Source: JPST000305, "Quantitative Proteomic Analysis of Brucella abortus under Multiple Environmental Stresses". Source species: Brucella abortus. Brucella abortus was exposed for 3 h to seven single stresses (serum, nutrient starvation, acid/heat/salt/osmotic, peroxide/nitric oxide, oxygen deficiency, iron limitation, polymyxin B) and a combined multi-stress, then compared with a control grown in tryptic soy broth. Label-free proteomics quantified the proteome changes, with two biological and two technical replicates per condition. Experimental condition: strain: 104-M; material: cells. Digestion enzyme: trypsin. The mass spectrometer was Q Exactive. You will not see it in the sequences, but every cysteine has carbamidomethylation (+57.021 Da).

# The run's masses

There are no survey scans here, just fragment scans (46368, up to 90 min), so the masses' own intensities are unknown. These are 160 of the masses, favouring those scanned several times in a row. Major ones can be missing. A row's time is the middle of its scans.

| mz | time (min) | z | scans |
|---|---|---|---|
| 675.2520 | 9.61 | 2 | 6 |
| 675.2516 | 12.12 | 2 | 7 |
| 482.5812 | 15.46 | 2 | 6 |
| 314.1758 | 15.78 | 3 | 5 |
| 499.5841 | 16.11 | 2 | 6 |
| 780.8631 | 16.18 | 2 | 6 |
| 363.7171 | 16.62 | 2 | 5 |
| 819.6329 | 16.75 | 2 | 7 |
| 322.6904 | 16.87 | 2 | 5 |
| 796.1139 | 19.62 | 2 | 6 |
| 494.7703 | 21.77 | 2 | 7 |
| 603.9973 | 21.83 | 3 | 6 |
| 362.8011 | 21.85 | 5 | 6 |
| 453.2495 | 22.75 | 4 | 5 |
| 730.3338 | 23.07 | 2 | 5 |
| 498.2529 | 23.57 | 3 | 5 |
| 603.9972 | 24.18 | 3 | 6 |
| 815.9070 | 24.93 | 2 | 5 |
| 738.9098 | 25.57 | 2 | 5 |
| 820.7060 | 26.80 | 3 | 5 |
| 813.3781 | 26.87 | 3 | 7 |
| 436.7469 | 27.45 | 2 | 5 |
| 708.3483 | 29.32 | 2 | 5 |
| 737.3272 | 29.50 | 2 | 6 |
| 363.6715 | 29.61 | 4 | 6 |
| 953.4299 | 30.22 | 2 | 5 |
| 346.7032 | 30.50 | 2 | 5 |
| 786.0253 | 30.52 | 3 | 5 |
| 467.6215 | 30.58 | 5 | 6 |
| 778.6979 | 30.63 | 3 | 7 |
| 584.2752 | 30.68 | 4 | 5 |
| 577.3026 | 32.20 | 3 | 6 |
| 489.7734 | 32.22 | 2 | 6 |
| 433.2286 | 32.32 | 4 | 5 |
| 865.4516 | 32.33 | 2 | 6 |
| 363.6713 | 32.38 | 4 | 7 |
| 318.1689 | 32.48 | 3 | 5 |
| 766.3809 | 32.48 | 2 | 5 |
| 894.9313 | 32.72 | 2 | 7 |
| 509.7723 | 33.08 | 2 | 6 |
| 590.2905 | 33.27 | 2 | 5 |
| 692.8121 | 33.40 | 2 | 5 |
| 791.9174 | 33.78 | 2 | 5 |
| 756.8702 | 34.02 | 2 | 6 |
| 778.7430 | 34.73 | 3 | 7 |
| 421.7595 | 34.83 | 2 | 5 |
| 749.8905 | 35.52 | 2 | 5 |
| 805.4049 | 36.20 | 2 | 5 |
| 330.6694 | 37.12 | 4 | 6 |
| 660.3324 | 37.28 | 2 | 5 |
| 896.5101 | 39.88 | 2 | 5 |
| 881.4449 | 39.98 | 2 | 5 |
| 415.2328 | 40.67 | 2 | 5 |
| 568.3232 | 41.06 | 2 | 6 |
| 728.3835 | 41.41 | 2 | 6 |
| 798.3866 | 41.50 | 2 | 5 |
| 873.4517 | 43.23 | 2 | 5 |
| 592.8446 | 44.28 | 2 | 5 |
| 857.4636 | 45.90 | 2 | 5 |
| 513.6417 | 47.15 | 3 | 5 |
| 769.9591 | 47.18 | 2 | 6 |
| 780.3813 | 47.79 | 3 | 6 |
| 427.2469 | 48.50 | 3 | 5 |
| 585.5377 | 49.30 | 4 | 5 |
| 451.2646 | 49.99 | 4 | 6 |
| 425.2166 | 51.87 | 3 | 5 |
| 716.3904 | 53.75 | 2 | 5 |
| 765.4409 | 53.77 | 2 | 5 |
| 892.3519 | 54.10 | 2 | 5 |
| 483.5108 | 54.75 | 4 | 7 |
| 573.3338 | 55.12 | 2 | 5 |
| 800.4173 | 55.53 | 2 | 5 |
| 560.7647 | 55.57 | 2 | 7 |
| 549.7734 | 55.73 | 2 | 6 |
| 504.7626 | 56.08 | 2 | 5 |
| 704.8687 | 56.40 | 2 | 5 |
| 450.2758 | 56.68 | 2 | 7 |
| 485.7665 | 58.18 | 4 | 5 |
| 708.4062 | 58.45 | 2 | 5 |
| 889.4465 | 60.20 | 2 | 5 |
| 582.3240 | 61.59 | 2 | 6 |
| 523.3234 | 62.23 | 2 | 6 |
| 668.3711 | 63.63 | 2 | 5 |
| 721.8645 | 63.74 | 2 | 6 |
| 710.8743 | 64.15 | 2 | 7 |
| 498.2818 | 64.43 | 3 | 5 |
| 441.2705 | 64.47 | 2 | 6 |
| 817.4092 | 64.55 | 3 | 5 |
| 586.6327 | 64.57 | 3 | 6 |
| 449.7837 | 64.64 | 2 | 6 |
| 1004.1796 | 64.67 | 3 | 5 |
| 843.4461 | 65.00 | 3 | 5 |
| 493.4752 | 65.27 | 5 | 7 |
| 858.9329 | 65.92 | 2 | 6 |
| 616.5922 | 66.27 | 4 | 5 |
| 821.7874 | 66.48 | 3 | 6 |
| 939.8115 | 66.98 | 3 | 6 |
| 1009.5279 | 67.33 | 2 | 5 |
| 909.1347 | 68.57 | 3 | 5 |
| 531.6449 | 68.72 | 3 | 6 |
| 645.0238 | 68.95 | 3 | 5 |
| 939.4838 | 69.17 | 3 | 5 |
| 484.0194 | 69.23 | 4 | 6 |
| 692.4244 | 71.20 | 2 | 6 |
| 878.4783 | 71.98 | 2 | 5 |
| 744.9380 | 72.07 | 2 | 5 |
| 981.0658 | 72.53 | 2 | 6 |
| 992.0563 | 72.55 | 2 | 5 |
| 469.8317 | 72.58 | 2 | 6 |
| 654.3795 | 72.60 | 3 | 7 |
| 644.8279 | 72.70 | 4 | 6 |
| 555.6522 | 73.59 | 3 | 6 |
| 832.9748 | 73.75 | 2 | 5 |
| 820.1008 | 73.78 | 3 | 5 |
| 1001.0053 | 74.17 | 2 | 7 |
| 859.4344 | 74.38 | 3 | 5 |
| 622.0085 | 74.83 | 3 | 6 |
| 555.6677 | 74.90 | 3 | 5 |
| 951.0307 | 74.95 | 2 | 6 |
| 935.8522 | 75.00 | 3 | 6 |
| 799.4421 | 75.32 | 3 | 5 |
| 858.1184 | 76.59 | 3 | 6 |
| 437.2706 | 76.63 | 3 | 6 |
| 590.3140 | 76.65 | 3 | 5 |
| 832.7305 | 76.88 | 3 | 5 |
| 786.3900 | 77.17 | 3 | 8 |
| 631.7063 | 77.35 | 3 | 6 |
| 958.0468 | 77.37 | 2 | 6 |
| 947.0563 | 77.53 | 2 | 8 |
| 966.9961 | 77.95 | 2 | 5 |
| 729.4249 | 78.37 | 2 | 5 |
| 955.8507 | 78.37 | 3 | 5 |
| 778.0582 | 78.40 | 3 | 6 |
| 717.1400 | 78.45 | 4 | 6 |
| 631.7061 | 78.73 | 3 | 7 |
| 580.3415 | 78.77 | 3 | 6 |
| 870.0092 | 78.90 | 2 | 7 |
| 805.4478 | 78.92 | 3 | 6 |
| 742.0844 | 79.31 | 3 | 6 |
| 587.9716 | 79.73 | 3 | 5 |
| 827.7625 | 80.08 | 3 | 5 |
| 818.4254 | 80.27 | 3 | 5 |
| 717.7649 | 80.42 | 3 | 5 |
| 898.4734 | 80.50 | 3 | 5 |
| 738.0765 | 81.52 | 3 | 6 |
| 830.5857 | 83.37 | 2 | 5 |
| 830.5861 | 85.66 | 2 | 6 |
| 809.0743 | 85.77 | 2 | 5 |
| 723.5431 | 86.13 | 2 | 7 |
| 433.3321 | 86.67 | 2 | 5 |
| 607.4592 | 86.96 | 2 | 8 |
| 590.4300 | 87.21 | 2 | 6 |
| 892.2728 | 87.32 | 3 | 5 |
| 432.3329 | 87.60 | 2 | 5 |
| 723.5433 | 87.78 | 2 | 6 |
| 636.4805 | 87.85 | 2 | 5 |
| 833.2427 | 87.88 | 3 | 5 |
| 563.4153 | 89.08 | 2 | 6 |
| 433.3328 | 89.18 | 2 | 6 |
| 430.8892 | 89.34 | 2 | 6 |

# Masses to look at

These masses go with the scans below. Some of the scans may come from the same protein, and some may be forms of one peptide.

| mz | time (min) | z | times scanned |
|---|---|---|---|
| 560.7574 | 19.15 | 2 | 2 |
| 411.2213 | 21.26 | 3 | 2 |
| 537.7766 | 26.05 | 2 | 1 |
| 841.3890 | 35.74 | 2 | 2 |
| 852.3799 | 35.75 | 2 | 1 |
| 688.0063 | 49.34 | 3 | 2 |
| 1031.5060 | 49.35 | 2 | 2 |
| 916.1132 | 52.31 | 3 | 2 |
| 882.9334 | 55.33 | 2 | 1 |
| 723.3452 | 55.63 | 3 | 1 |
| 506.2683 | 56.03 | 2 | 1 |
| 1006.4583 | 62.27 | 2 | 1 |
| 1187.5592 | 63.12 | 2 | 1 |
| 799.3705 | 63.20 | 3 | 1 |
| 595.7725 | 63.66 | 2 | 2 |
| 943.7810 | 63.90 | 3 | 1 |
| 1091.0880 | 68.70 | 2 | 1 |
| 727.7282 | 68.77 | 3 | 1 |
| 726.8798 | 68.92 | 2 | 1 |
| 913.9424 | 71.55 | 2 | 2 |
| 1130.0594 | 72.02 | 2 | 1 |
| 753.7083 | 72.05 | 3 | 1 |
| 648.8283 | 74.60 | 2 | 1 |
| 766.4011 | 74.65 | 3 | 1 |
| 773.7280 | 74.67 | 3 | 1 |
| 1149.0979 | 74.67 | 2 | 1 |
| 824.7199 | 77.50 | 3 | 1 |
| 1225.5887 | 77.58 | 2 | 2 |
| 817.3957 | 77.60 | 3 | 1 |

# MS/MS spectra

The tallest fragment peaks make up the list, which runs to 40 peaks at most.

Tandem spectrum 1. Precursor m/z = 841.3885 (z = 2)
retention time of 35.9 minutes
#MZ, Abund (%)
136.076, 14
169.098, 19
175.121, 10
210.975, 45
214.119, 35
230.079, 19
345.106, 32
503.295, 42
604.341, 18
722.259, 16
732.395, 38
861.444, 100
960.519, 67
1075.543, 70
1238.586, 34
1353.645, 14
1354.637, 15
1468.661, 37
Peak identities: {"175.121": "y1 +R", "503.295": "y5", "604.341": "y6 +T", "732.395": "y7 +Q", "861.444": "y8 +E", "960.519": "y9 +V", "1075.543": "y10 +D", "1238.586": "y11 +Y", "1353.645": "y12 +D", "1468.661": "y13 +D", "214.119": "b2 +VN", "722.259": "b6", "230.079": "int ND", "345.106": "int NDD", "136.076": "immonium Y", "1354.637": "y12 iso1"}
Peptide matches: {"VNDDYDVEQTGGTIR": 0.99}
Source protein: Outer membrane protein assembly factor BamA (bamA, Q57CY5)

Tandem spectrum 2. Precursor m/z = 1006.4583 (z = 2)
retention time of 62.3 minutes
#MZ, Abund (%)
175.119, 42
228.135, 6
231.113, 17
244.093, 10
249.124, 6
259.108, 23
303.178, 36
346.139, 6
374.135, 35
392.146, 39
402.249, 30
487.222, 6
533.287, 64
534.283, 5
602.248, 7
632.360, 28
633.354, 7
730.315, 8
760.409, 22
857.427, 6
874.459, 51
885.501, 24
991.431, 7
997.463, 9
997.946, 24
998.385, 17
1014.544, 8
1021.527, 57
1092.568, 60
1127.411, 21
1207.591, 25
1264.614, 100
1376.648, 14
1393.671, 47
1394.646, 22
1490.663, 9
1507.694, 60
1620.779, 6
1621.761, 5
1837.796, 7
Peak identities: {"175.119": "y1 +R", "303.178": "y2 +Q", "402.249": "y3 +V", "533.287": "y4 +M", "632.360": "y5 +V", "760.409": "y6 +Q", "874.459": "y7 +N", "1021.527": "y8 +F", "1092.568": "y9 +A", "1207.591": "y10 +D", "1264.614": "y11 +G", "1393.671": "y12 +E", "1507.694": "y13 +N", "1620.779": "y14 +L", "392.146": "b3 +EFD", "1837.796": "b16", "857.427": "y7-NH3", "1376.648": "y12-NH3", "1490.663": "y13-NH3", "259.108": "b2-H2O", "374.135": "b3-H2O", "487.222": "b4-H2O", "602.248": "b5-NH3", "730.315": "b6-H2O", "249.124": "a2", "997.463": "prec-H2O 2+", "997.946": "prec-NH3 2+", "228.135": "int LN", "244.093": "int NE"}
Peptide matches: {"EFDLNEGDAFNQVMVQR": 0.90}
Source protein: Outer membrane protein assembly factor BamA (bamA, Q57CY5)

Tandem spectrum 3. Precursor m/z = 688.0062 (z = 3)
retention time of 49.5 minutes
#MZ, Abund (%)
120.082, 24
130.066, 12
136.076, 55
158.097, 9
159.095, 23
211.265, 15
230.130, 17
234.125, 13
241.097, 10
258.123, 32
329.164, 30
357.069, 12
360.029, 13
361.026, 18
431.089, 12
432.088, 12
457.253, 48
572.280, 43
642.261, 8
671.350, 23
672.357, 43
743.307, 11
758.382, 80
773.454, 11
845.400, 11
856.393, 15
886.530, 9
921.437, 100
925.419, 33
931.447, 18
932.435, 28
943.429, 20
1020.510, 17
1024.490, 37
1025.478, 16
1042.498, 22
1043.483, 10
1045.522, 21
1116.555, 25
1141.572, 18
Peak identities: {"457.253": "y4", "572.280": "y5 +D", "671.350": "y6 +V", "758.382": "y7 +S", "921.437": "y8 +Y", "1020.510": "y9 +V", "642.261": "b5", "743.307": "b6 +T", "856.393": "b7 +I", "943.429": "b8 +S", "1042.498": "b9 +V", "1141.572": "b10 +V", "925.419": "b8-H2O", "1024.490": "b9-H2O", "1025.478": "b9-NH3", "234.125": "a2", "120.082": "immonium F", "136.076": "immonium Y"}
Peptide matches: {"NFENHTISVVYSVDQGPR": 0.99}
Source protein: Outer membrane protein assembly factor BamA (bamA, Q57CY5)

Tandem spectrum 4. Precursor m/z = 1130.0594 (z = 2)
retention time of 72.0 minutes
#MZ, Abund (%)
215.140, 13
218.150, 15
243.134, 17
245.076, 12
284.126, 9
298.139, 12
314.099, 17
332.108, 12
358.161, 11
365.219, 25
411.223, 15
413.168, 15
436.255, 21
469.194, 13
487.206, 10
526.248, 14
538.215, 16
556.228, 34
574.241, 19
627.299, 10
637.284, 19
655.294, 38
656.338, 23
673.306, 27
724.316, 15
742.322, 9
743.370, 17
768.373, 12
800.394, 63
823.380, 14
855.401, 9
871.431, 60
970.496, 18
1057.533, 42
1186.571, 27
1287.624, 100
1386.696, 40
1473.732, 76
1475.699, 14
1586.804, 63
Peak identities: {"218.150": "y2 +AK", "365.219": "y3 +F", "436.255": "y4 +A", "656.338": "y6 +GY", "743.370": "y7 +S", "800.394": "y8 +G", "871.431": "y9 +A", "970.496": "y10 +V", "1057.533": "y11 +S", "1186.571": "y12 +E", "1287.624": "y13 +T", "1386.696": "y14 +V", "1473.732": "y15 +S", "1586.804": "y16 +L", "243.134": "b2 +EI", "487.206": "b4 +ED", "574.241": "b5 +S", "673.306": "b6 +V", "469.194": "b4-H2O", "556.228": "b5-H2O", "655.294": "b6-H2O", "768.373": "b7-H2O", "855.401": "b8-H2O", "215.140": "a2", "245.076": "int ED", "314.099": "int EDS-H2O", "332.108": "int EDS", "358.161": "int IED"}
Peptide matches: {"EIEDSVLSVTESVAGSGYAFAK": 0.99}
Source protein: Outer membrane protein assembly factor BamA (bamA, Q57CY5)

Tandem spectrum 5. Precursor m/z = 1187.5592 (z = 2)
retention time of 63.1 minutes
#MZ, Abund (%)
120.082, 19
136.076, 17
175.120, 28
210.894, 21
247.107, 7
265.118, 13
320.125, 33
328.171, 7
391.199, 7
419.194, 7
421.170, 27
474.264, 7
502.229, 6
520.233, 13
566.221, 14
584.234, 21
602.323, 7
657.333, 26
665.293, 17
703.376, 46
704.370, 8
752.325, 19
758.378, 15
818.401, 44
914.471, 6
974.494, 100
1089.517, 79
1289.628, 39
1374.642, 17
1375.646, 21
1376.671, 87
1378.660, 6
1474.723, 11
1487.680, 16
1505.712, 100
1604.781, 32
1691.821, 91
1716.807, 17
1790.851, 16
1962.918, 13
Peak identities: {"175.120": "y1 +R", "474.264": "y4 +ALD", "602.323": "y5 +Q", "703.376": "y6 +T", "818.401": "y7 +D", "974.494": "y9 +GV", "1089.517": "y10 +D", "1289.628": "y12 +TV", "1376.671": "y13 +S", "1505.712": "y14 +E", "1604.781": "y15 +V", "1691.821": "y16 +S", "1790.851": "y17 +V", "1962.918": "y19 +GD", "265.118": "b2 +YT", "584.234": "b5 +FGD", "1487.680": "y14-H2O", "247.107": "b2-H2O", "566.221": "b5-H2O", "665.293": "b6-H2O", "752.325": "b7-H2O", "320.125": "int FGD", "419.194": "int FGDV", "421.170": "int TFGD", "120.082": "immonium F", "136.076": "immonium Y"}
Peptide matches: {"YTFGDVSVESTVDGVDTQALDR": 0.99}
Source protein: Outer membrane protein assembly factor BamA (bamA, Q57CY5)

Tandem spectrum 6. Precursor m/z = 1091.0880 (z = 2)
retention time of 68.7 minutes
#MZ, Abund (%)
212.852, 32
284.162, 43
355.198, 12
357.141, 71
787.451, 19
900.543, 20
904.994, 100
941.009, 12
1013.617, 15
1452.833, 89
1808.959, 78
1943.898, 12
Peak identities: {"787.451": "y7", "900.543": "y8 +L", "1013.617": "y9 +I", "1452.833": "y13", "1808.959": "y17", "904.994": "y17 2+", "284.162": "b3-H2O", "355.198": "b4-H2O", "357.141": "int PGSD"}
Peptide matches: {"ISTAPGSDPDQVILVVDVVEK": 0.90}
Source protein: Outer membrane protein assembly factor BamA (bamA, Q57CY5)

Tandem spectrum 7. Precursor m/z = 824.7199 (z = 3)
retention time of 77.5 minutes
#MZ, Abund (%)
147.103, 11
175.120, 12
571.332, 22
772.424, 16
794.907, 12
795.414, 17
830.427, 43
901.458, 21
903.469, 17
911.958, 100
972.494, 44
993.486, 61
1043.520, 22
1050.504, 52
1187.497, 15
Peak identities: {"175.120": "y1 +R", "571.332": "y4 +PWL", "772.424": "y6 +NS", "901.458": "y7 +E", "972.494": "y8 +A", "1043.520": "y9 +A", "794.907": "y14 2+", "830.427": "y15 2+ +A", "911.958": "y16 2+ +Y", "993.486": "y17 2+ +Y", "1050.504": "y18 2+ +N", "795.414": "y14 2+ iso1"}
Peptide matches: {"GDAENYYAPALLEAAENSPWLR plus a sodium ion in place of a proton (+21.982 Da), site not determined": 0.90}
Source protein: Outer membrane protein assembly factor BamA (bamA, Q57CY5)

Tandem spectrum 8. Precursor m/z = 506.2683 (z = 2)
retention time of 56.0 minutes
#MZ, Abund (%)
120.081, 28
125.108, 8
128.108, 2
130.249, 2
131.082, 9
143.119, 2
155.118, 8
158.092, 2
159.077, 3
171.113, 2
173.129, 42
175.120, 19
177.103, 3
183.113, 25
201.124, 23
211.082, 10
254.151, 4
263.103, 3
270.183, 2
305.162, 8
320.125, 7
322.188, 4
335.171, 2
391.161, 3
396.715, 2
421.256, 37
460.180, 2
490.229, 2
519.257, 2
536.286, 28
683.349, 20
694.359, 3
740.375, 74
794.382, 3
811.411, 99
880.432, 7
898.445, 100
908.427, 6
Peak identities: {"175.120": "y1 +R", "322.188": "y2 +F", "421.256": "y3 +V", "536.286": "y4 +D", "683.349": "y5 +F", "740.375": "y6 +G", "811.411": "y7 +A", "898.445": "y8 +S", "201.124": "b2 +LS", "158.092": "y1-NH3", "305.162": "y2-NH3", "519.257": "y4-NH3", "794.382": "y7-NH3", "880.432": "y8-H2O", "183.113": "b2-H2O", "254.151": "b3-H2O", "173.129": "a2", "131.082": "int SA-CO", "159.077": "int SA", "263.103": "int FD", "320.125": "int GFD", "391.161": "int AGFD", "120.081": "immonium F"}
Peptide matches: {"LSAGFDVFR": 0.99}
Source protein: Outer membrane protein assembly factor BamA (bamA, Q57CY5)

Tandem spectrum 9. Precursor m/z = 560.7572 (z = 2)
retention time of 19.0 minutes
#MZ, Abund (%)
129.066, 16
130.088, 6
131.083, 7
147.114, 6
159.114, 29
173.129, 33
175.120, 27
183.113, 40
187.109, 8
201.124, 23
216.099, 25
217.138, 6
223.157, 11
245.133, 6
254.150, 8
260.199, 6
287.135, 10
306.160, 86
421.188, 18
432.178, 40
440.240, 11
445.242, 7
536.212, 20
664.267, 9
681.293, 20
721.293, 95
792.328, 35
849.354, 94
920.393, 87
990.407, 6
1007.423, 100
Peak identities: {"175.120": "y1 +R", "306.160": "y2 +M", "421.188": "y3 +D", "536.212": "y4 +D", "664.267": "y5 +Q", "721.293": "y6 +G", "792.328": "y7 +A", "849.354": "y8 +G", "920.393": "y9 +A", "1007.423": "y10 +S", "201.124": "b2 +IS", "990.407": "y10-NH3", "183.113": "b2-H2O", "254.150": "b3-H2O", "173.129": "a2", "129.066": "int AG", "216.099": "int SAG", "287.135": "int SAGA"}
Peptide matches: {"ISAGAGQDDMR": 0.99}
Source protein: Outer membrane protein assembly factor BamA (bamA, Q57CY5)

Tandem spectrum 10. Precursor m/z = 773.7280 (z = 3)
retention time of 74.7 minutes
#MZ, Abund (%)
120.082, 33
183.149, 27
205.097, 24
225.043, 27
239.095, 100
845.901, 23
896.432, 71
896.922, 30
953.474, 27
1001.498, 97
Peak identities: {"845.901": "y15 2+", "896.432": "y16 2+ +T", "1001.498": "y18 2+ +PI", "205.097": "b2 +FG", "120.082": "immonium F"}
Peptide matches: {"FGLPITDNFSAGIAYNLVQEK, carrying a sodium ion in place of a proton (+21.982 Da) at an undetermined site": 0.40, "none of these": 0.60}
Source protein: Outer membrane protein assembly factor BamA (bamA, Q57CY5), if the peptide is right

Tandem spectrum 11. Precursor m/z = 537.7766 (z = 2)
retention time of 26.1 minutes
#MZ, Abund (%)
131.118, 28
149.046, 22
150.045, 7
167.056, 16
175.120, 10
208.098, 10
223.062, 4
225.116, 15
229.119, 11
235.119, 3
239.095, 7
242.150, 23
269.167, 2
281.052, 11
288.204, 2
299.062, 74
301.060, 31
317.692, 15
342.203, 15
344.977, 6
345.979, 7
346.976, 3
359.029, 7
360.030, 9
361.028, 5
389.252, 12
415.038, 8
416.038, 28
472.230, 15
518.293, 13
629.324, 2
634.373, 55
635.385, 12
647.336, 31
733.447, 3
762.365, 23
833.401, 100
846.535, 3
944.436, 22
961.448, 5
Peak identities: {"175.120": "y1 +R", "288.204": "y2 +L", "389.252": "y3 +T", "518.293": "y4 +E", "647.336": "y5 +E", "762.365": "y6 +D", "833.401": "y7 +A", "961.448": "y8 +Q", "242.150": "b2 +LQ", "629.324": "y5-H2O", "944.436": "y8-NH3", "472.230": "y8-H2O 2+"}
Peptide matches: {"LQADEETLR": 0.99}
Source protein: Outer membrane protein assembly factor BamA (bamA, Q57CY5)

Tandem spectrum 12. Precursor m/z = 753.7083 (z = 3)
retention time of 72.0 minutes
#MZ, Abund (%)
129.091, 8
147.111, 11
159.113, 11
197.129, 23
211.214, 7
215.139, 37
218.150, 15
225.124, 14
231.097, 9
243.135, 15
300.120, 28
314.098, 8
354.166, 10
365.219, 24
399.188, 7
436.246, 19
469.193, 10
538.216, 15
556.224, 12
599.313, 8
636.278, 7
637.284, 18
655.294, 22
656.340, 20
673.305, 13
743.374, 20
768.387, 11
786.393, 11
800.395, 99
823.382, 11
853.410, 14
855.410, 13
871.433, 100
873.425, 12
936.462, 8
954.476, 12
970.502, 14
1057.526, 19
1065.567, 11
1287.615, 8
Same neutral mass as scan 4, at another charge and at about the same time. Recurring here: that scan's y3, y6, y7, y8, y9, y10, y11 and y13.
Peak identities: {"147.111": "y1 +K", "218.150": "y2 +A", "365.219": "y3 +F", "656.340": "y6 +GYA", "743.374": "y7 +S", "800.395": "y8 +G", "871.433": "y9 +A", "970.502": "y10 +V", "1057.526": "y11 +S", "1287.615": "y13 +TE", "243.135": "b2 +EI", "673.305": "b6", "786.393": "b7 +L", "873.425": "b8 +S", "225.124": "b2-H2O", "354.166": "b3-H2O", "469.193": "b4-H2O", "556.224": "b5-H2O", "655.294": "b6-H2O", "768.387": "b7-H2O", "855.410": "b8-H2O", "954.476": "b9-H2O", "215.139": "a2", "231.097": "int TE"}
Peptide matches: {"EIEDSVLSVTESVAGSGYAFAK": 0.99}
Source protein: Outer membrane protein assembly factor BamA (bamA, Q57CY5)

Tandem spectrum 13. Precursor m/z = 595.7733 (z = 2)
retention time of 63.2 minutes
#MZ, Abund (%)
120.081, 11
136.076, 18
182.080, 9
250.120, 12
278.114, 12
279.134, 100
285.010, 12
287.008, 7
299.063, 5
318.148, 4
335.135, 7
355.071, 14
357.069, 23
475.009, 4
Peak identities: {"182.080": "y1 +Y", "279.134": "y2 +P", "278.114": "b2 +NY", "335.135": "b3 +G", "250.120": "a2", "120.081": "immonium F", "136.076": "immonium Y"}
Peptide matches: {"NYGLSFTEPY": 0.75, "none of these": 0.25}
Source protein: Outer membrane protein assembly factor BamA (bamA, Q57CY5), if the peptide is right

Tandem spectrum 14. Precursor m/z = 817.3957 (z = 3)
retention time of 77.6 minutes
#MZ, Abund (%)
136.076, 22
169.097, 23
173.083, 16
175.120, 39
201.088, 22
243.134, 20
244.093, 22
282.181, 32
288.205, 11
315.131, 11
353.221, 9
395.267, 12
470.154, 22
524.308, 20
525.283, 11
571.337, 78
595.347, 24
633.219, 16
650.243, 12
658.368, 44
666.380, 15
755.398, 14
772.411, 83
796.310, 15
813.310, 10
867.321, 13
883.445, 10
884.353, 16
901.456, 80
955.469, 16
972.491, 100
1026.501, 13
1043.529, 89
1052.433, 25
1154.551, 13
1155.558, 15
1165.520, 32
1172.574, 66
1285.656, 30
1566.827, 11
Against scan 7, this peptide measures about 21.97 Da lighter. Recurring here: scan 7's y1, y4, y6, y7, y8 and y9.
Peak identities: {"175.120": "y1 +R", "288.205": "y2 +L", "571.337": "y4 +PW", "658.368": "y5 +S", "772.411": "y6 +N", "901.456": "y7 +E", "972.491": "y8 +A", "1043.529": "y9 +A", "1172.574": "y10 +E", "1285.656": "y11 +L", "1566.827": "y14 +PAL", "244.093": "b3 +GDA", "650.243": "b6 +ENY", "813.310": "b7 +Y", "1052.433": "b10 +APA", "1165.520": "b11 +L", "883.445": "y7-H2O", "955.469": "y8-NH3", "1026.501": "y9-NH3", "1154.551": "y10-H2O", "470.154": "b5-NH3", "633.219": "b6-NH3", "867.321": "b8-NH3", "169.097": "int AP", "201.088": "int AE", "243.134": "int LE", "282.181": "int PAL", "315.131": "int AEN", "353.221": "int APAL", "395.267": "int PALL", "524.308": "int PALLE", "595.347": "int PALLEA", "136.076": "immonium Y", "1155.558": "y10-H2O iso1"}
Peptide matches: {"GDAENYYAPALLEAAENSPWLR": 0.99}
Source protein: Outer membrane protein assembly factor BamA (bamA, Q57CY5)

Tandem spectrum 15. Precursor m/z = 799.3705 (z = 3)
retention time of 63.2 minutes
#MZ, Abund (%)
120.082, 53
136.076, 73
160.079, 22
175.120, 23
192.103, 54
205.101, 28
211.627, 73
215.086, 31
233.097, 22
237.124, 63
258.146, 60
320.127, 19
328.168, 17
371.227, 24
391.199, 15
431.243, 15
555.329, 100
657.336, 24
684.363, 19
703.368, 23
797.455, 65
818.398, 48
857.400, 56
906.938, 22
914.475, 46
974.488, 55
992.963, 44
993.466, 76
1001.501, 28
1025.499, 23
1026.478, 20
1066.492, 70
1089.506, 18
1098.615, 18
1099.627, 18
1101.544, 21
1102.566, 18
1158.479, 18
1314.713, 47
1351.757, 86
Peak identities: {"175.120": "y1 +R", "703.368": "y6", "818.398": "y7 +D", "974.488": "y9 +GV", "1089.506": "y10 +D", "857.400": "y16 2+", "906.938": "y17 2+ +V", "992.963": "y19 2+ +GD", "1066.492": "y20 2+ +F", "237.124": "a2", "320.127": "int FGD", "120.082": "immonium F", "136.076": "immonium Y", "993.466": "y19 2+ iso1"}
Peptide matches: {"YTFGDVSVESTVDGVDTQALDR plus a sodium ion in place of a proton (+21.982 Da), site not determined": 0.40, "none of these": 0.60}
Source protein: Outer membrane protein assembly factor BamA (bamA, Q57CY5), if the peptide is right

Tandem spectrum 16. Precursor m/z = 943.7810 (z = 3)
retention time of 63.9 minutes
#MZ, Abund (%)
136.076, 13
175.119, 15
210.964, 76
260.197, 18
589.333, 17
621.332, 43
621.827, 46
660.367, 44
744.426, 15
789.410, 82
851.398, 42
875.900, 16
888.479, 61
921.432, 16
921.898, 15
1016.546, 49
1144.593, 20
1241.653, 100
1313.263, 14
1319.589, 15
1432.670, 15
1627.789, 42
Peak identities: {"175.119": "y1 +R", "589.333": "y5", "660.367": "y6 +A", "789.410": "y7 +E", "888.479": "y8 +V", "1016.546": "y9 +Q", "1144.593": "y11 +GA", "1241.653": "y12 +P", "621.332": "y12 2+", "136.076": "immonium Y"}
Peptide matches: {"STGEFSIGGGYTTGGESPGAQVEAAITER": 0.90}
Source protein: Outer membrane protein assembly factor BamA (bamA, Q57CY5)

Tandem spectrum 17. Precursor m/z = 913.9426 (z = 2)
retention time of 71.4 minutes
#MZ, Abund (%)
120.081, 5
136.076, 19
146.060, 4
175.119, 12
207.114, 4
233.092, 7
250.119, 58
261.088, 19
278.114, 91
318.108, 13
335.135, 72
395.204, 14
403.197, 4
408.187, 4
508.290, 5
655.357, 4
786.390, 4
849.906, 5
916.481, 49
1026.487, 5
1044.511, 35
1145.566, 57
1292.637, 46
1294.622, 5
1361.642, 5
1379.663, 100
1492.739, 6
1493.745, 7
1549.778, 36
Peak identities: {"175.119": "y1 +R", "395.204": "y3 +GY", "508.290": "y4 +L", "655.357": "y5 +F", "1044.511": "y8 +EPY", "1145.566": "y9 +T", "1292.637": "y10 +F", "1379.663": "y11 +S", "1492.739": "y12 +L", "1549.778": "y13 +G", "278.114": "b2 +NY", "335.135": "b3 +G", "1361.642": "y11-H2O", "261.088": "b2-NH3", "318.108": "b3-NH3", "250.119": "a2", "120.081": "immonium F", "136.076": "immonium Y", "1493.745": "y12 iso1"}
Peptide matches: {"NYGLSFTEPYFLGYR": 0.99}
Source protein: Outer membrane protein assembly factor BamA (bamA, Q57CY5)

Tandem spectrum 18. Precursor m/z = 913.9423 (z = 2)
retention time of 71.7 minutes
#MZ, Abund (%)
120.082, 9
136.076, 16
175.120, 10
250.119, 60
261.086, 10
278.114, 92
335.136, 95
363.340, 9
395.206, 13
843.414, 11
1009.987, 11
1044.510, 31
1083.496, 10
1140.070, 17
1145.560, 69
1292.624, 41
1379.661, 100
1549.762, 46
The same precursor as scan 17 and at about the same time. Recurring here: that scan's b3, y1, y3, y8, y9, y10, y11 and y13.
Peak identities: {"175.120": "y1 +R", "395.206": "y3 +GY", "1044.510": "y8", "1145.560": "y9 +T", "1292.624": "y10 +F", "1379.661": "y11 +S", "1549.762": "y13 +GL", "278.114": "b2 +NY", "335.136": "b3 +G", "261.086": "b2-NH3", "250.119": "a2", "120.082": "immonium F", "136.076": "immonium Y"}
Peptide matches: {"NYGLSFTEPYFLGYR": 0.99}
Source protein: Outer membrane protein assembly factor BamA (bamA, Q57CY5)

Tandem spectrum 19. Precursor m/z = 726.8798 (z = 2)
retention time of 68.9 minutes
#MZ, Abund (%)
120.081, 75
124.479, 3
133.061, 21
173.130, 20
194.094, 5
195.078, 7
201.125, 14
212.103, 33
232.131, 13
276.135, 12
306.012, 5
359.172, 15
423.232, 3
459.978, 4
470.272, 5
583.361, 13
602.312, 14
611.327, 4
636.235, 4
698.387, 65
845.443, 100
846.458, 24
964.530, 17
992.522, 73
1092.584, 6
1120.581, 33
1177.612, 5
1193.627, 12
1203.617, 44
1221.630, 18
Peak identities: {"133.061": "y1 +N", "232.131": "y2 +V", "470.272": "b4", "583.361": "b5 +L", "698.387": "b6 +D", "845.443": "b7 +F", "423.232": "b7 2+", "992.522": "b8 +F", "1120.581": "b9 +Q", "1221.630": "b10 +T", "611.327": "b10 2+", "1203.617": "b10-H2O", "602.312": "b10-H2O 2+", "964.530": "a8", "1092.584": "a9", "173.130": "int TV-CO", "201.125": "int TV", "276.135": "int FQ", "120.081": "immonium F"}
Peptide matches: {"RLEALDFFQTVN": 0.99}
Source protein: Outer membrane protein assembly factor BamA (bamA, Q57CY5)

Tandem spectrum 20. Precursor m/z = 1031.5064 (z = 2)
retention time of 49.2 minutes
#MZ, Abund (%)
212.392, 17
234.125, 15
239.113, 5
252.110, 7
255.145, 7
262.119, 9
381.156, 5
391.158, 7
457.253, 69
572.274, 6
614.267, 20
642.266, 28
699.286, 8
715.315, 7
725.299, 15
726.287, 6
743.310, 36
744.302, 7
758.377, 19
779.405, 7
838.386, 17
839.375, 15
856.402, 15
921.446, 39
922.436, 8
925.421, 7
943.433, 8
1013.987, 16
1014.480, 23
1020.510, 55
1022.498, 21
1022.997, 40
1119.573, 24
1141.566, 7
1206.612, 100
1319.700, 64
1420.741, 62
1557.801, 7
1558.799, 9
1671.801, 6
The same neutral mass as scan 3, in a different charge state and at about the same time. The peaks in common include that scan's b7, b8, b10, y4, y5, y7, y8 and y9.
Peak identities: {"457.253": "y4", "572.274": "y5 +D", "758.377": "y7 +SV", "921.446": "y8 +Y", "1020.510": "y9 +V", "1119.573": "y10 +V", "1206.612": "y11 +S", "1319.700": "y12 +I", "1420.741": "y13 +T", "1557.801": "y14 +H", "779.405": "y14 2+", "262.119": "b2 +NF", "391.158": "b3 +E", "642.266": "b5 +NH", "743.310": "b6 +T", "856.402": "b7 +I", "943.433": "b8 +S", "1141.566": "b10 +VV", "255.145": "y2-NH3", "725.299": "b6-H2O", "726.287": "b6-NH3", "838.386": "b7-H2O", "839.375": "b7-NH3", "925.421": "b8-H2O", "234.125": "a2", "614.267": "a5", "715.315": "a6", "1022.498": "prec-H2O 2+", "1022.997": "prec-NH3 2+", "239.113": "int HT", "252.110": "int NH", "1558.799": "y14 iso1"}
Peptide matches: {"NFENHTISVVYSVDQGPR": 0.99}
Source protein: Outer membrane protein assembly factor BamA (bamA, Q57CY5)

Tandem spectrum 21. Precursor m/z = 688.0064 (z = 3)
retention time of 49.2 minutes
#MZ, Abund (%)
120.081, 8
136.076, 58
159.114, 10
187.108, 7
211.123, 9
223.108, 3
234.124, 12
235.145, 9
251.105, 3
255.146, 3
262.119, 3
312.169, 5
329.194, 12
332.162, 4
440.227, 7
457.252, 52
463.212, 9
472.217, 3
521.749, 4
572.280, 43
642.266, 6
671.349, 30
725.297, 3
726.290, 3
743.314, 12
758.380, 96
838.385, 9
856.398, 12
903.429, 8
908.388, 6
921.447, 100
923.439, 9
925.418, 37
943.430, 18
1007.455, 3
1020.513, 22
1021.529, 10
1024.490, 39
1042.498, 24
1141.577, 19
Same precursor as scan 3 and at about the same time. Shared peaks include scan 3's b9, b10, y4, y5, y6, y7, y8 and y9.
Peak identities: {"329.194": "y3 +GPR", "457.252": "y4 +Q", "572.280": "y5 +D", "671.349": "y6 +V", "758.380": "y7 +S", "921.447": "y8 +Y", "1020.513": "y9 +V", "262.119": "b2 +NF", "642.266": "b5 +ENH", "743.314": "b6 +T", "856.398": "b7 +I", "943.430": "b8 +S", "472.217": "b8 2+", "1042.498": "b9 +V", "521.749": "b9 2+", "1141.577": "b10 +V", "255.146": "y2-NH3", "312.169": "y3-NH3", "440.227": "y4-NH3", "903.429": "y8-H2O", "725.297": "b6-H2O", "726.290": "b6-NH3", "838.385": "b7-H2O", "925.418": "b8-H2O", "463.212": "b8-H2O 2+", "1024.490": "b9-H2O", "234.124": "a2", "159.114": "int SV-CO", "187.108": "int SV", "223.108": "int YS-CO", "251.105": "int YS", "120.081": "immonium F", "136.076": "immonium Y"}
Peptide matches: {"NFENHTISVVYSVDQGPR": 0.99}
Source protein: Outer membrane protein assembly factor BamA (bamA, Q57CY5)

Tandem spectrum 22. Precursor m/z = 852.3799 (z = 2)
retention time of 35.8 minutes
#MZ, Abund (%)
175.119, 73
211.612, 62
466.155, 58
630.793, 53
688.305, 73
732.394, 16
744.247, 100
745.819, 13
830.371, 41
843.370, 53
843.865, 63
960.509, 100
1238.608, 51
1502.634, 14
Peak identities: {"175.119": "y1 +R", "732.394": "y7", "960.509": "y9 +VE", "1238.608": "y11 +YD", "745.819": "y13 2+ +D[+21.9819]D", "466.155": "b4", "744.247": "b6 +YD", "843.370": "prec-H2O 2+", "843.865": "prec-NH3 2+"}
Peptide matches: {"VNDDYDVEQTGGTIR plus a sodium ion in place of a proton (+21.982 Da), site not determined": 0.40, "none of these": 0.60}
Source protein: Outer membrane protein assembly factor BamA (bamA, Q57CY5), if the peptide is right

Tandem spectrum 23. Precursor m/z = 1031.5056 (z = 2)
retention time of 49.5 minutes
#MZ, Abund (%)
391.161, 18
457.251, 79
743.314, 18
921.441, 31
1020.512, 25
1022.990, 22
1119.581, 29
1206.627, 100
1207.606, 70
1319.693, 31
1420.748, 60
Same neutral mass as scan 3, at another charge and at about the same time. Recurring here: that scan's b6, y4, y8 and y9.
Peak identities: {"457.251": "y4", "921.441": "y8", "1020.512": "y9 +V", "1119.581": "y10 +V", "1206.627": "y11 +S", "1319.693": "y12 +I", "1420.748": "y13 +T", "391.161": "b3 +NFE", "743.314": "b6 +NHT", "1022.990": "prec-NH3 2+"}
Peptide matches: {"NFENHTISVVYSVDQGPR": 0.90}
Source protein: Outer membrane protein assembly factor BamA (bamA, Q57CY5)

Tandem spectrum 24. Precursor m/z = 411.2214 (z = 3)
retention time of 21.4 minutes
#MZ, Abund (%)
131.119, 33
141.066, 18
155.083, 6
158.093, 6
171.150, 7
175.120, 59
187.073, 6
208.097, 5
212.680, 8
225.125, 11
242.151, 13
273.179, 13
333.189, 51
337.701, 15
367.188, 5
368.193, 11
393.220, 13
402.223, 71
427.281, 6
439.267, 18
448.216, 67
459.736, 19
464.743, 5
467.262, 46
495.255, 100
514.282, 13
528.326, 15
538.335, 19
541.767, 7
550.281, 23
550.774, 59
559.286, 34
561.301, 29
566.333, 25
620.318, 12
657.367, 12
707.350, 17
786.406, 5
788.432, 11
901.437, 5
Peak identities: {"175.120": "y1 +R", "273.179": "y4 2+ +TLR", "337.701": "y5 2+ +E", "402.223": "y6 2+ +E", "459.736": "y7 2+ +D", "495.255": "y8 2+ +A", "559.286": "y9 2+ +Q", "242.151": "b2 +LQ", "158.093": "y1-NH3", "427.281": "y3-NH3", "528.326": "y4-NH3", "657.367": "y5-NH3", "786.406": "y6-NH3", "393.220": "y6-H2O 2+", "901.437": "y7-NH3", "550.281": "y9-H2O 2+", "550.774": "y9-NH3 2+", "225.125": "b2-NH3", "187.073": "int AD"}
Peptide matches: {"LQADEETLRR isolated at M+1": 0.99}
Source protein: Outer membrane protein assembly factor BamA (bamA, Q57CY5)

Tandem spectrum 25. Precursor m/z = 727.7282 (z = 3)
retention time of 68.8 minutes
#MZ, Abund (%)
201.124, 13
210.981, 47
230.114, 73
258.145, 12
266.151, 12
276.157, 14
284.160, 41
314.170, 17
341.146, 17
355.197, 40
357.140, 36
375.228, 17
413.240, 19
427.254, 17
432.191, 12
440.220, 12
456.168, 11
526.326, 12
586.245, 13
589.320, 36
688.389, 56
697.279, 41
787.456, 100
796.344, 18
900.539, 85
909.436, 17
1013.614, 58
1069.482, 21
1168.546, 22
Same neutral mass as scan 6, in a different charge state and at about the same time. Recurring here: that scan's y7, y8 and y9.
Peak identities: {"276.157": "y2 +EK", "375.228": "y3 +V", "589.320": "y5 +DV", "688.389": "y6 +V", "787.456": "y7 +V", "900.539": "y8 +L", "1013.614": "y9 +I", "201.124": "b2 +IS", "1069.482": "b11", "1168.546": "b12 +V", "258.145": "y2-H2O", "284.160": "b3-H2O", "355.197": "b4-H2O", "314.170": "int VVD", "341.146": "int PDQ", "357.140": "int PGSD", "413.240": "int VVDV", "427.254": "int LVVD"}
Peptide matches: {"ISTAPGSDPDQVILVVDVVEK": 0.90}
Source protein: Outer membrane protein assembly factor BamA (bamA, Q57CY5)

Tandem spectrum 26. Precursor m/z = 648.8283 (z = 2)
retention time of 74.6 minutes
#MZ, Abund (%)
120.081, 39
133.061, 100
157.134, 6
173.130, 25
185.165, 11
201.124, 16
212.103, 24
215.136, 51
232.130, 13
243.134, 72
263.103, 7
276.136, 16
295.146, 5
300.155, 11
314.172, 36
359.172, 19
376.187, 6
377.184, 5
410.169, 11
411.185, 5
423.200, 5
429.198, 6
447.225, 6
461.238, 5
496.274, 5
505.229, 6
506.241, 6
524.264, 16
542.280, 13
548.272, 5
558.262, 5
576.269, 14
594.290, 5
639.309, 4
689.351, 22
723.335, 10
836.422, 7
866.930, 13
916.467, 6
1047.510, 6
Relative to scan 19, the neutral mass is about 156.10 Da lighter. Recurring here: scan 19's y1 and y2. Shifted by that mass: scan 19's b4 to 314.172 (b3 here), b6 to 542.280 (b5 here), b7 to 689.351 (b6 here), b8 to 836.422 (b7 here).
Peak identities: {"133.061": "y1 +N", "232.130": "y2 +V", "461.238": "y4 +QT", "243.134": "b2 +LE", "314.172": "b3 +A", "542.280": "b5 +LD", "689.351": "b6 +F", "836.422": "b7 +F", "1047.510": "b9-H2O", "215.136": "a2", "173.130": "int TV-CO", "201.124": "int TV", "263.103": "int DF", "276.136": "int FQ", "295.146": "int FF", "300.155": "int ALD", "359.172": "int FQT-H2O", "376.187": "int LDF", "377.184": "int FQT", "410.169": "int DFF", "429.198": "int EALD", "447.225": "int ALDF", "120.081": "immonium F"}
Peptide matches: {"LEALDFFQTVN": 0.99}
Source protein: Outer membrane protein assembly factor BamA (bamA, Q57CY5)

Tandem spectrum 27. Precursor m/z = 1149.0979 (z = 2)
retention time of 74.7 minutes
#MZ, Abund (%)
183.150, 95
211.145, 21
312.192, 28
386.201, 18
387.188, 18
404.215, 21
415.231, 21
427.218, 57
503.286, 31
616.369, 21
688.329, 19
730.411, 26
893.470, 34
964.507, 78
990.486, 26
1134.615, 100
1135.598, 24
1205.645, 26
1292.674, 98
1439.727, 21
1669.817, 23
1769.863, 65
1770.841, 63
Peak identities: {"404.215": "y3 +QEK", "503.286": "y4 +V", "616.369": "y5 +L", "730.411": "y6 +N", "893.470": "y7 +Y", "964.507": "y8 +A", "1134.615": "y10 +GI", "1205.645": "y11 +A", "1292.674": "y12 +S", "1439.727": "y13 +F", "1769.863": "y16 +TDN", "415.231": "b4", "386.201": "y3-H2O", "387.188": "y3-NH3", "183.150": "int LP-CO", "211.145": "int LP", "312.192": "int PIT", "427.218": "int PITD", "688.329": "int PITDNF"}
Peptide matches: {"FGLPITDNFSAGIAYNLVQEK": 0.98}
Source protein: Outer membrane protein assembly factor BamA (bamA, Q57CY5)

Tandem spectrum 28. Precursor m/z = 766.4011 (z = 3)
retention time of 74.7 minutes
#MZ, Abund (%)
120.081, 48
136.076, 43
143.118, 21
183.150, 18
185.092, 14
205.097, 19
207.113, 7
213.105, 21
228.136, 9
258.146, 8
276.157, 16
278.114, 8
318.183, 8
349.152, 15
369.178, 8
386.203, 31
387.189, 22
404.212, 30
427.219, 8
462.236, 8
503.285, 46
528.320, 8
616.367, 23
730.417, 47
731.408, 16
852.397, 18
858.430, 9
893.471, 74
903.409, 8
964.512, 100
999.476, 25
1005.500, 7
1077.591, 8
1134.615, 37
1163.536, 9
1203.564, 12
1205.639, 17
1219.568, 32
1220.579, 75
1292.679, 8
The same neutral mass as scan 27, at another charge and at about the same time. Recurring here: scan 27's y4, y5, y6, y7, y8, y10, y11 and y12.
Peak identities: {"276.157": "y2 +EK", "404.212": "y3 +Q", "503.285": "y4 +V", "616.367": "y5 +L", "730.417": "y6 +N", "893.471": "y7 +Y", "964.512": "y8 +A", "1077.591": "y9 +I", "1134.615": "y10 +G", "1205.639": "y11 +A", "1292.679": "y12 +S", "205.097": "b2 +FG", "318.183": "b3 +L", "528.320": "b5 +PI", "858.430": "b8 +TDN", "1005.500": "b9 +F", "1220.579": "b12 +SAG", "258.146": "y2-H2O", "386.203": "y3-H2O", "387.189": "y3-NH3", "1203.564": "b12-NH3", "228.136": "int NL", "278.114": "int YN", "349.152": "int NFS", "427.219": "int PITD", "462.236": "int IAYN", "120.081": "immonium F", "136.076": "immonium Y"}
Peptide matches: {"FGLPITDNFSAGIAYNLVQEK": 0.99}
Source protein: Outer membrane protein assembly factor BamA (bamA, Q57CY5)

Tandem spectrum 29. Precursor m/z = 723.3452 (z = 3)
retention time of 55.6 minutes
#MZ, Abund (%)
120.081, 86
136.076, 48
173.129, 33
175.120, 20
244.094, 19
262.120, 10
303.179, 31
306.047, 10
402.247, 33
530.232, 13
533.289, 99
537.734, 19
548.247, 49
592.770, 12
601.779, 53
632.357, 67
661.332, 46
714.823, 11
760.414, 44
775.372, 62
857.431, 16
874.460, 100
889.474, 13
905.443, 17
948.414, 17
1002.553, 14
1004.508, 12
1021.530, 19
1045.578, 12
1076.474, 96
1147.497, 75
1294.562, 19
Relative to scan 2, this peptide measures about 156.11 Da heavier. Recurring here: scan 2's y1, y2, y3, y4, y5, y6, y7 and y8. Moved by the same mass: scan 2's b3 to 548.247 (b4 here).
Peak identities: {"175.120": "y1 +R", "303.179": "y2 +Q", "402.247": "y3 +V", "533.289": "y4 +M", "632.357": "y5 +V", "760.414": "y6 +Q", "874.460": "y7 +N", "1021.530": "y8 +F", "548.247": "b4", "661.332": "b5 +L", "775.372": "b6 +N", "1076.474": "b9 +EGD", "1147.497": "b10 +A", "1294.562": "b11 +F", "857.431": "y7-NH3", "1004.508": "y8-NH3", "530.232": "b4-H2O", "244.094": "int NE", "262.120": "int FN", "120.081": "immonium F"}
Peptide matches: {"REFDLNEGDAFNQVMVQR": 0.99}
Source protein: Outer membrane protein assembly factor BamA (bamA, Q57CY5)

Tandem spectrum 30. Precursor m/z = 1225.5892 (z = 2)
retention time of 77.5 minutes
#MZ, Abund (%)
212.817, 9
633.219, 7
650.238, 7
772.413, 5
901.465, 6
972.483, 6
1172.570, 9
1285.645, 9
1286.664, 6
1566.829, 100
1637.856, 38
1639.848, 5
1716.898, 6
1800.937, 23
The same neutral mass as scan 14, at another charge and at about the same time. The peaks in common include scan 14's b6, y6, y7, y8, y10, y11 and y14.
Peak identities: {"772.413": "y6", "901.465": "y7 +E", "972.483": "y8 +A", "1172.570": "y10 +EA", "1285.645": "y11 +L", "1566.829": "y14 +PAL", "1637.856": "y15 +A", "1800.937": "y16 +Y", "650.238": "b6", "633.219": "b6-NH3"}
Peptide matches: {"GDAENYYAPALLEAAENSPWLR": 0.90}
Source protein: Outer membrane protein assembly factor BamA (bamA, Q57CY5)

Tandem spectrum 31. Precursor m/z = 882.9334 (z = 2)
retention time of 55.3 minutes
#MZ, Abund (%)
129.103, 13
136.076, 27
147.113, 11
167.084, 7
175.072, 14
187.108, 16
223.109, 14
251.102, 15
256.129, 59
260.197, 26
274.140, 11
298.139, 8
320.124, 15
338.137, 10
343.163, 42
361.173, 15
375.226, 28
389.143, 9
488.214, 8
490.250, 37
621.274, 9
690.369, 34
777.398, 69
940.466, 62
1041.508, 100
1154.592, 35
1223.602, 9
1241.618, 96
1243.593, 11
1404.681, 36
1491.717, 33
Peak identities: {"147.113": "y1 +K", "260.197": "y2 +I", "375.226": "y3 +D", "490.250": "y4 +D", "690.369": "y6 +SI", "777.398": "y7 +S", "940.466": "y8 +Y", "1041.508": "y9 +T", "1154.592": "y10 +L", "1241.618": "y11 +S", "1404.681": "y12 +Y", "1491.717": "y13 +S", "175.072": "b2 +SS", "274.140": "b3 +V", "361.173": "b4 +S", "129.103": "y1-H2O", "1223.602": "y11-H2O", "256.129": "b3-H2O", "343.163": "b4-H2O", "187.108": "int SV", "223.109": "int SY-CO", "251.102": "int SY", "320.124": "int SYS-H2O", "338.137": "int SYS", "136.076": "immonium Y"}
Peptide matches: {"SSVSYSLTYSSIDDIK": 0.99}
Source protein: Outer membrane protein assembly factor BamA (bamA, Q57CY5)

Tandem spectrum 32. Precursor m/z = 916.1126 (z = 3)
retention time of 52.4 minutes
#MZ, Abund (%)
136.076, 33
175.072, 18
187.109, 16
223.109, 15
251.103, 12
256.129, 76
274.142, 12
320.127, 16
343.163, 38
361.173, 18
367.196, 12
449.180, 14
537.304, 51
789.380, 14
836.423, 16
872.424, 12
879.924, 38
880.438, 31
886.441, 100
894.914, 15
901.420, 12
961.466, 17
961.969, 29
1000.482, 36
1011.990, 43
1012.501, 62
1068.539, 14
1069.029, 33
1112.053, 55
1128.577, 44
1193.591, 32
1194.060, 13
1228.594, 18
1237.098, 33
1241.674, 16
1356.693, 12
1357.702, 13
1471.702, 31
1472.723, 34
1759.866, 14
Compared with scan 31, this peptide measures about 981.46 Da heavier. Shared peaks include scan 31's b2, b3 and b4. Moved by the same mass: that scan's y1 to 1128.577 (y10 here), y2 to 1241.674 (y11 here), y3 to 1356.693 (y12 here), y4 to 1471.702 (y13 here).
Peak identities: {"367.196": "y3 +YGK", "537.304": "y5 +GL", "789.380": "y7 +HD", "886.441": "y8 +P", "1000.482": "y9 +N", "1128.577": "y10 +K", "1241.674": "y11 +I", "1356.693": "y12 +D", "1471.702": "y13 +D", "836.423": "y15 2+ +SI", "879.924": "y16 2+ +S", "961.466": "y17 2+ +Y", "1011.990": "y18 2+ +T", "1068.539": "y19 2+ +L", "1112.053": "y20 2+ +S", "1193.591": "y21 2+ +Y", "1237.098": "y22 2+ +S", "175.072": "b2 +SS", "274.142": "b3 +V", "361.173": "b4 +S", "187.109": "y2-NH3", "1228.594": "y22-NH3 2+", "256.129": "b3-H2O", "343.163": "b4-H2O", "223.109": "int SY-CO", "251.103": "int SY", "136.076": "immonium Y", "961.969": "y17 2+ iso1", "1012.501": "y18 2+ iso1", "1357.702": "y12 iso1"}
Peptide matches: {"SSVSYSLTYSSIDDIKNPHDGLYGK": 0.99}
Source protein: Outer membrane protein assembly factor BamA (bamA, Q57CY5)

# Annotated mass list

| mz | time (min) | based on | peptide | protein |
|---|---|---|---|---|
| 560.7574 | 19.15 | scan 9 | ISAGAGQDDMR | bamA |
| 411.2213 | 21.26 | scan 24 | LQADEETLRR isolated at M+1 | bamA |
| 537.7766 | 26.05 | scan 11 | LQADEETLR | bamA |
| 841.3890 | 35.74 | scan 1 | VNDDYDVEQTGGTIR | bamA |
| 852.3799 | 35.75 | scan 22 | VNDDYDVEQTGGTIR and a sodium ion in place of a proton (+21.982 Da), position not fixed by the fragments (only a guess) | bamA, if the peptide is right |
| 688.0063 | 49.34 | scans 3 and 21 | NFENHTISVVYSVDQGPR | bamA |
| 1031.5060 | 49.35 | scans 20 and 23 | NFENHTISVVYSVDQGPR | bamA |
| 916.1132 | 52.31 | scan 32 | SSVSYSLTYSSIDDIKNPHDGLYGK | bamA |
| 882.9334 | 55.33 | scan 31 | SSVSYSLTYSSIDDIK | bamA |
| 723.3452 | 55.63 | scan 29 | REFDLNEGDAFNQVMVQR | bamA |
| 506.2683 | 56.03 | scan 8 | LSAGFDVFR | bamA |
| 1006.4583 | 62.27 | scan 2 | EFDLNEGDAFNQVMVQR | bamA |
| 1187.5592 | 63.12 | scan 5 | YTFGDVSVESTVDGVDTQALDR | bamA |
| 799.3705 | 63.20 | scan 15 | YTFGDVSVESTVDGVDTQALDR with a sodium ion in place of a proton (+21.982 Da); the site is not settled (only a guess) | bamA, if the peptide is right |
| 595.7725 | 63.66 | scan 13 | NYGLSFTEPY (uncertain) | bamA, if the peptide is right |
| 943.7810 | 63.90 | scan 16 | STGEFSIGGGYTTGGESPGAQVEAAITER | bamA |
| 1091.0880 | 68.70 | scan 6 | ISTAPGSDPDQVILVVDVVEK | bamA |
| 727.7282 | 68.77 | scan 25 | ISTAPGSDPDQVILVVDVVEK | bamA |
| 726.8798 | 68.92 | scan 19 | RLEALDFFQTVN | bamA |
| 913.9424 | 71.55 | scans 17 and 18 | NYGLSFTEPYFLGYR | bamA |
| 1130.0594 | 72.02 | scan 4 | EIEDSVLSVTESVAGSGYAFAK | bamA |
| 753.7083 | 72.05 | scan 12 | EIEDSVLSVTESVAGSGYAFAK | bamA |
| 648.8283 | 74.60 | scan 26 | LEALDFFQTVN | bamA |
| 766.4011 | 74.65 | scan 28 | FGLPITDNFSAGIAYNLVQEK | bamA |
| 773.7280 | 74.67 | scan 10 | FGLPITDNFSAGIAYNLVQEK plus a sodium ion in place of a proton (+21.982 Da), site not determined (only a guess) | bamA, if the peptide is right |
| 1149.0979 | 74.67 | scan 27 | FGLPITDNFSAGIAYNLVQEK | bamA |
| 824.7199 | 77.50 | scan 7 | GDAENYYAPALLEAAENSPWLR + a sodium ion in place of a proton (+21.982 Da) (site open) | bamA |
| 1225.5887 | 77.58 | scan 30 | GDAENYYAPALLEAAENSPWLR | bamA |
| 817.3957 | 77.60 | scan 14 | GDAENYYAPALLEAAENSPWLR | bamA |

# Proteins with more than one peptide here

- Scans 1, 2, 3, 4, 5, 6, 7, 8, 9, 11, 12, 14, 16, 17, 18, 19, 20, 21, 23, 24, 25, 26, 27, 28, 29, 30, 31 and 32: 19 peptides of Outer membrane protein assembly factor BamA (bamA, Q57CY5). These scans cover residues 231-240, 278-299, 313-334, 342-359, 380-397, 401-462, 473-507, 512-547 and 553-599 of its 781 residues. Scans 10, 13, 15 and 22 may belong here too.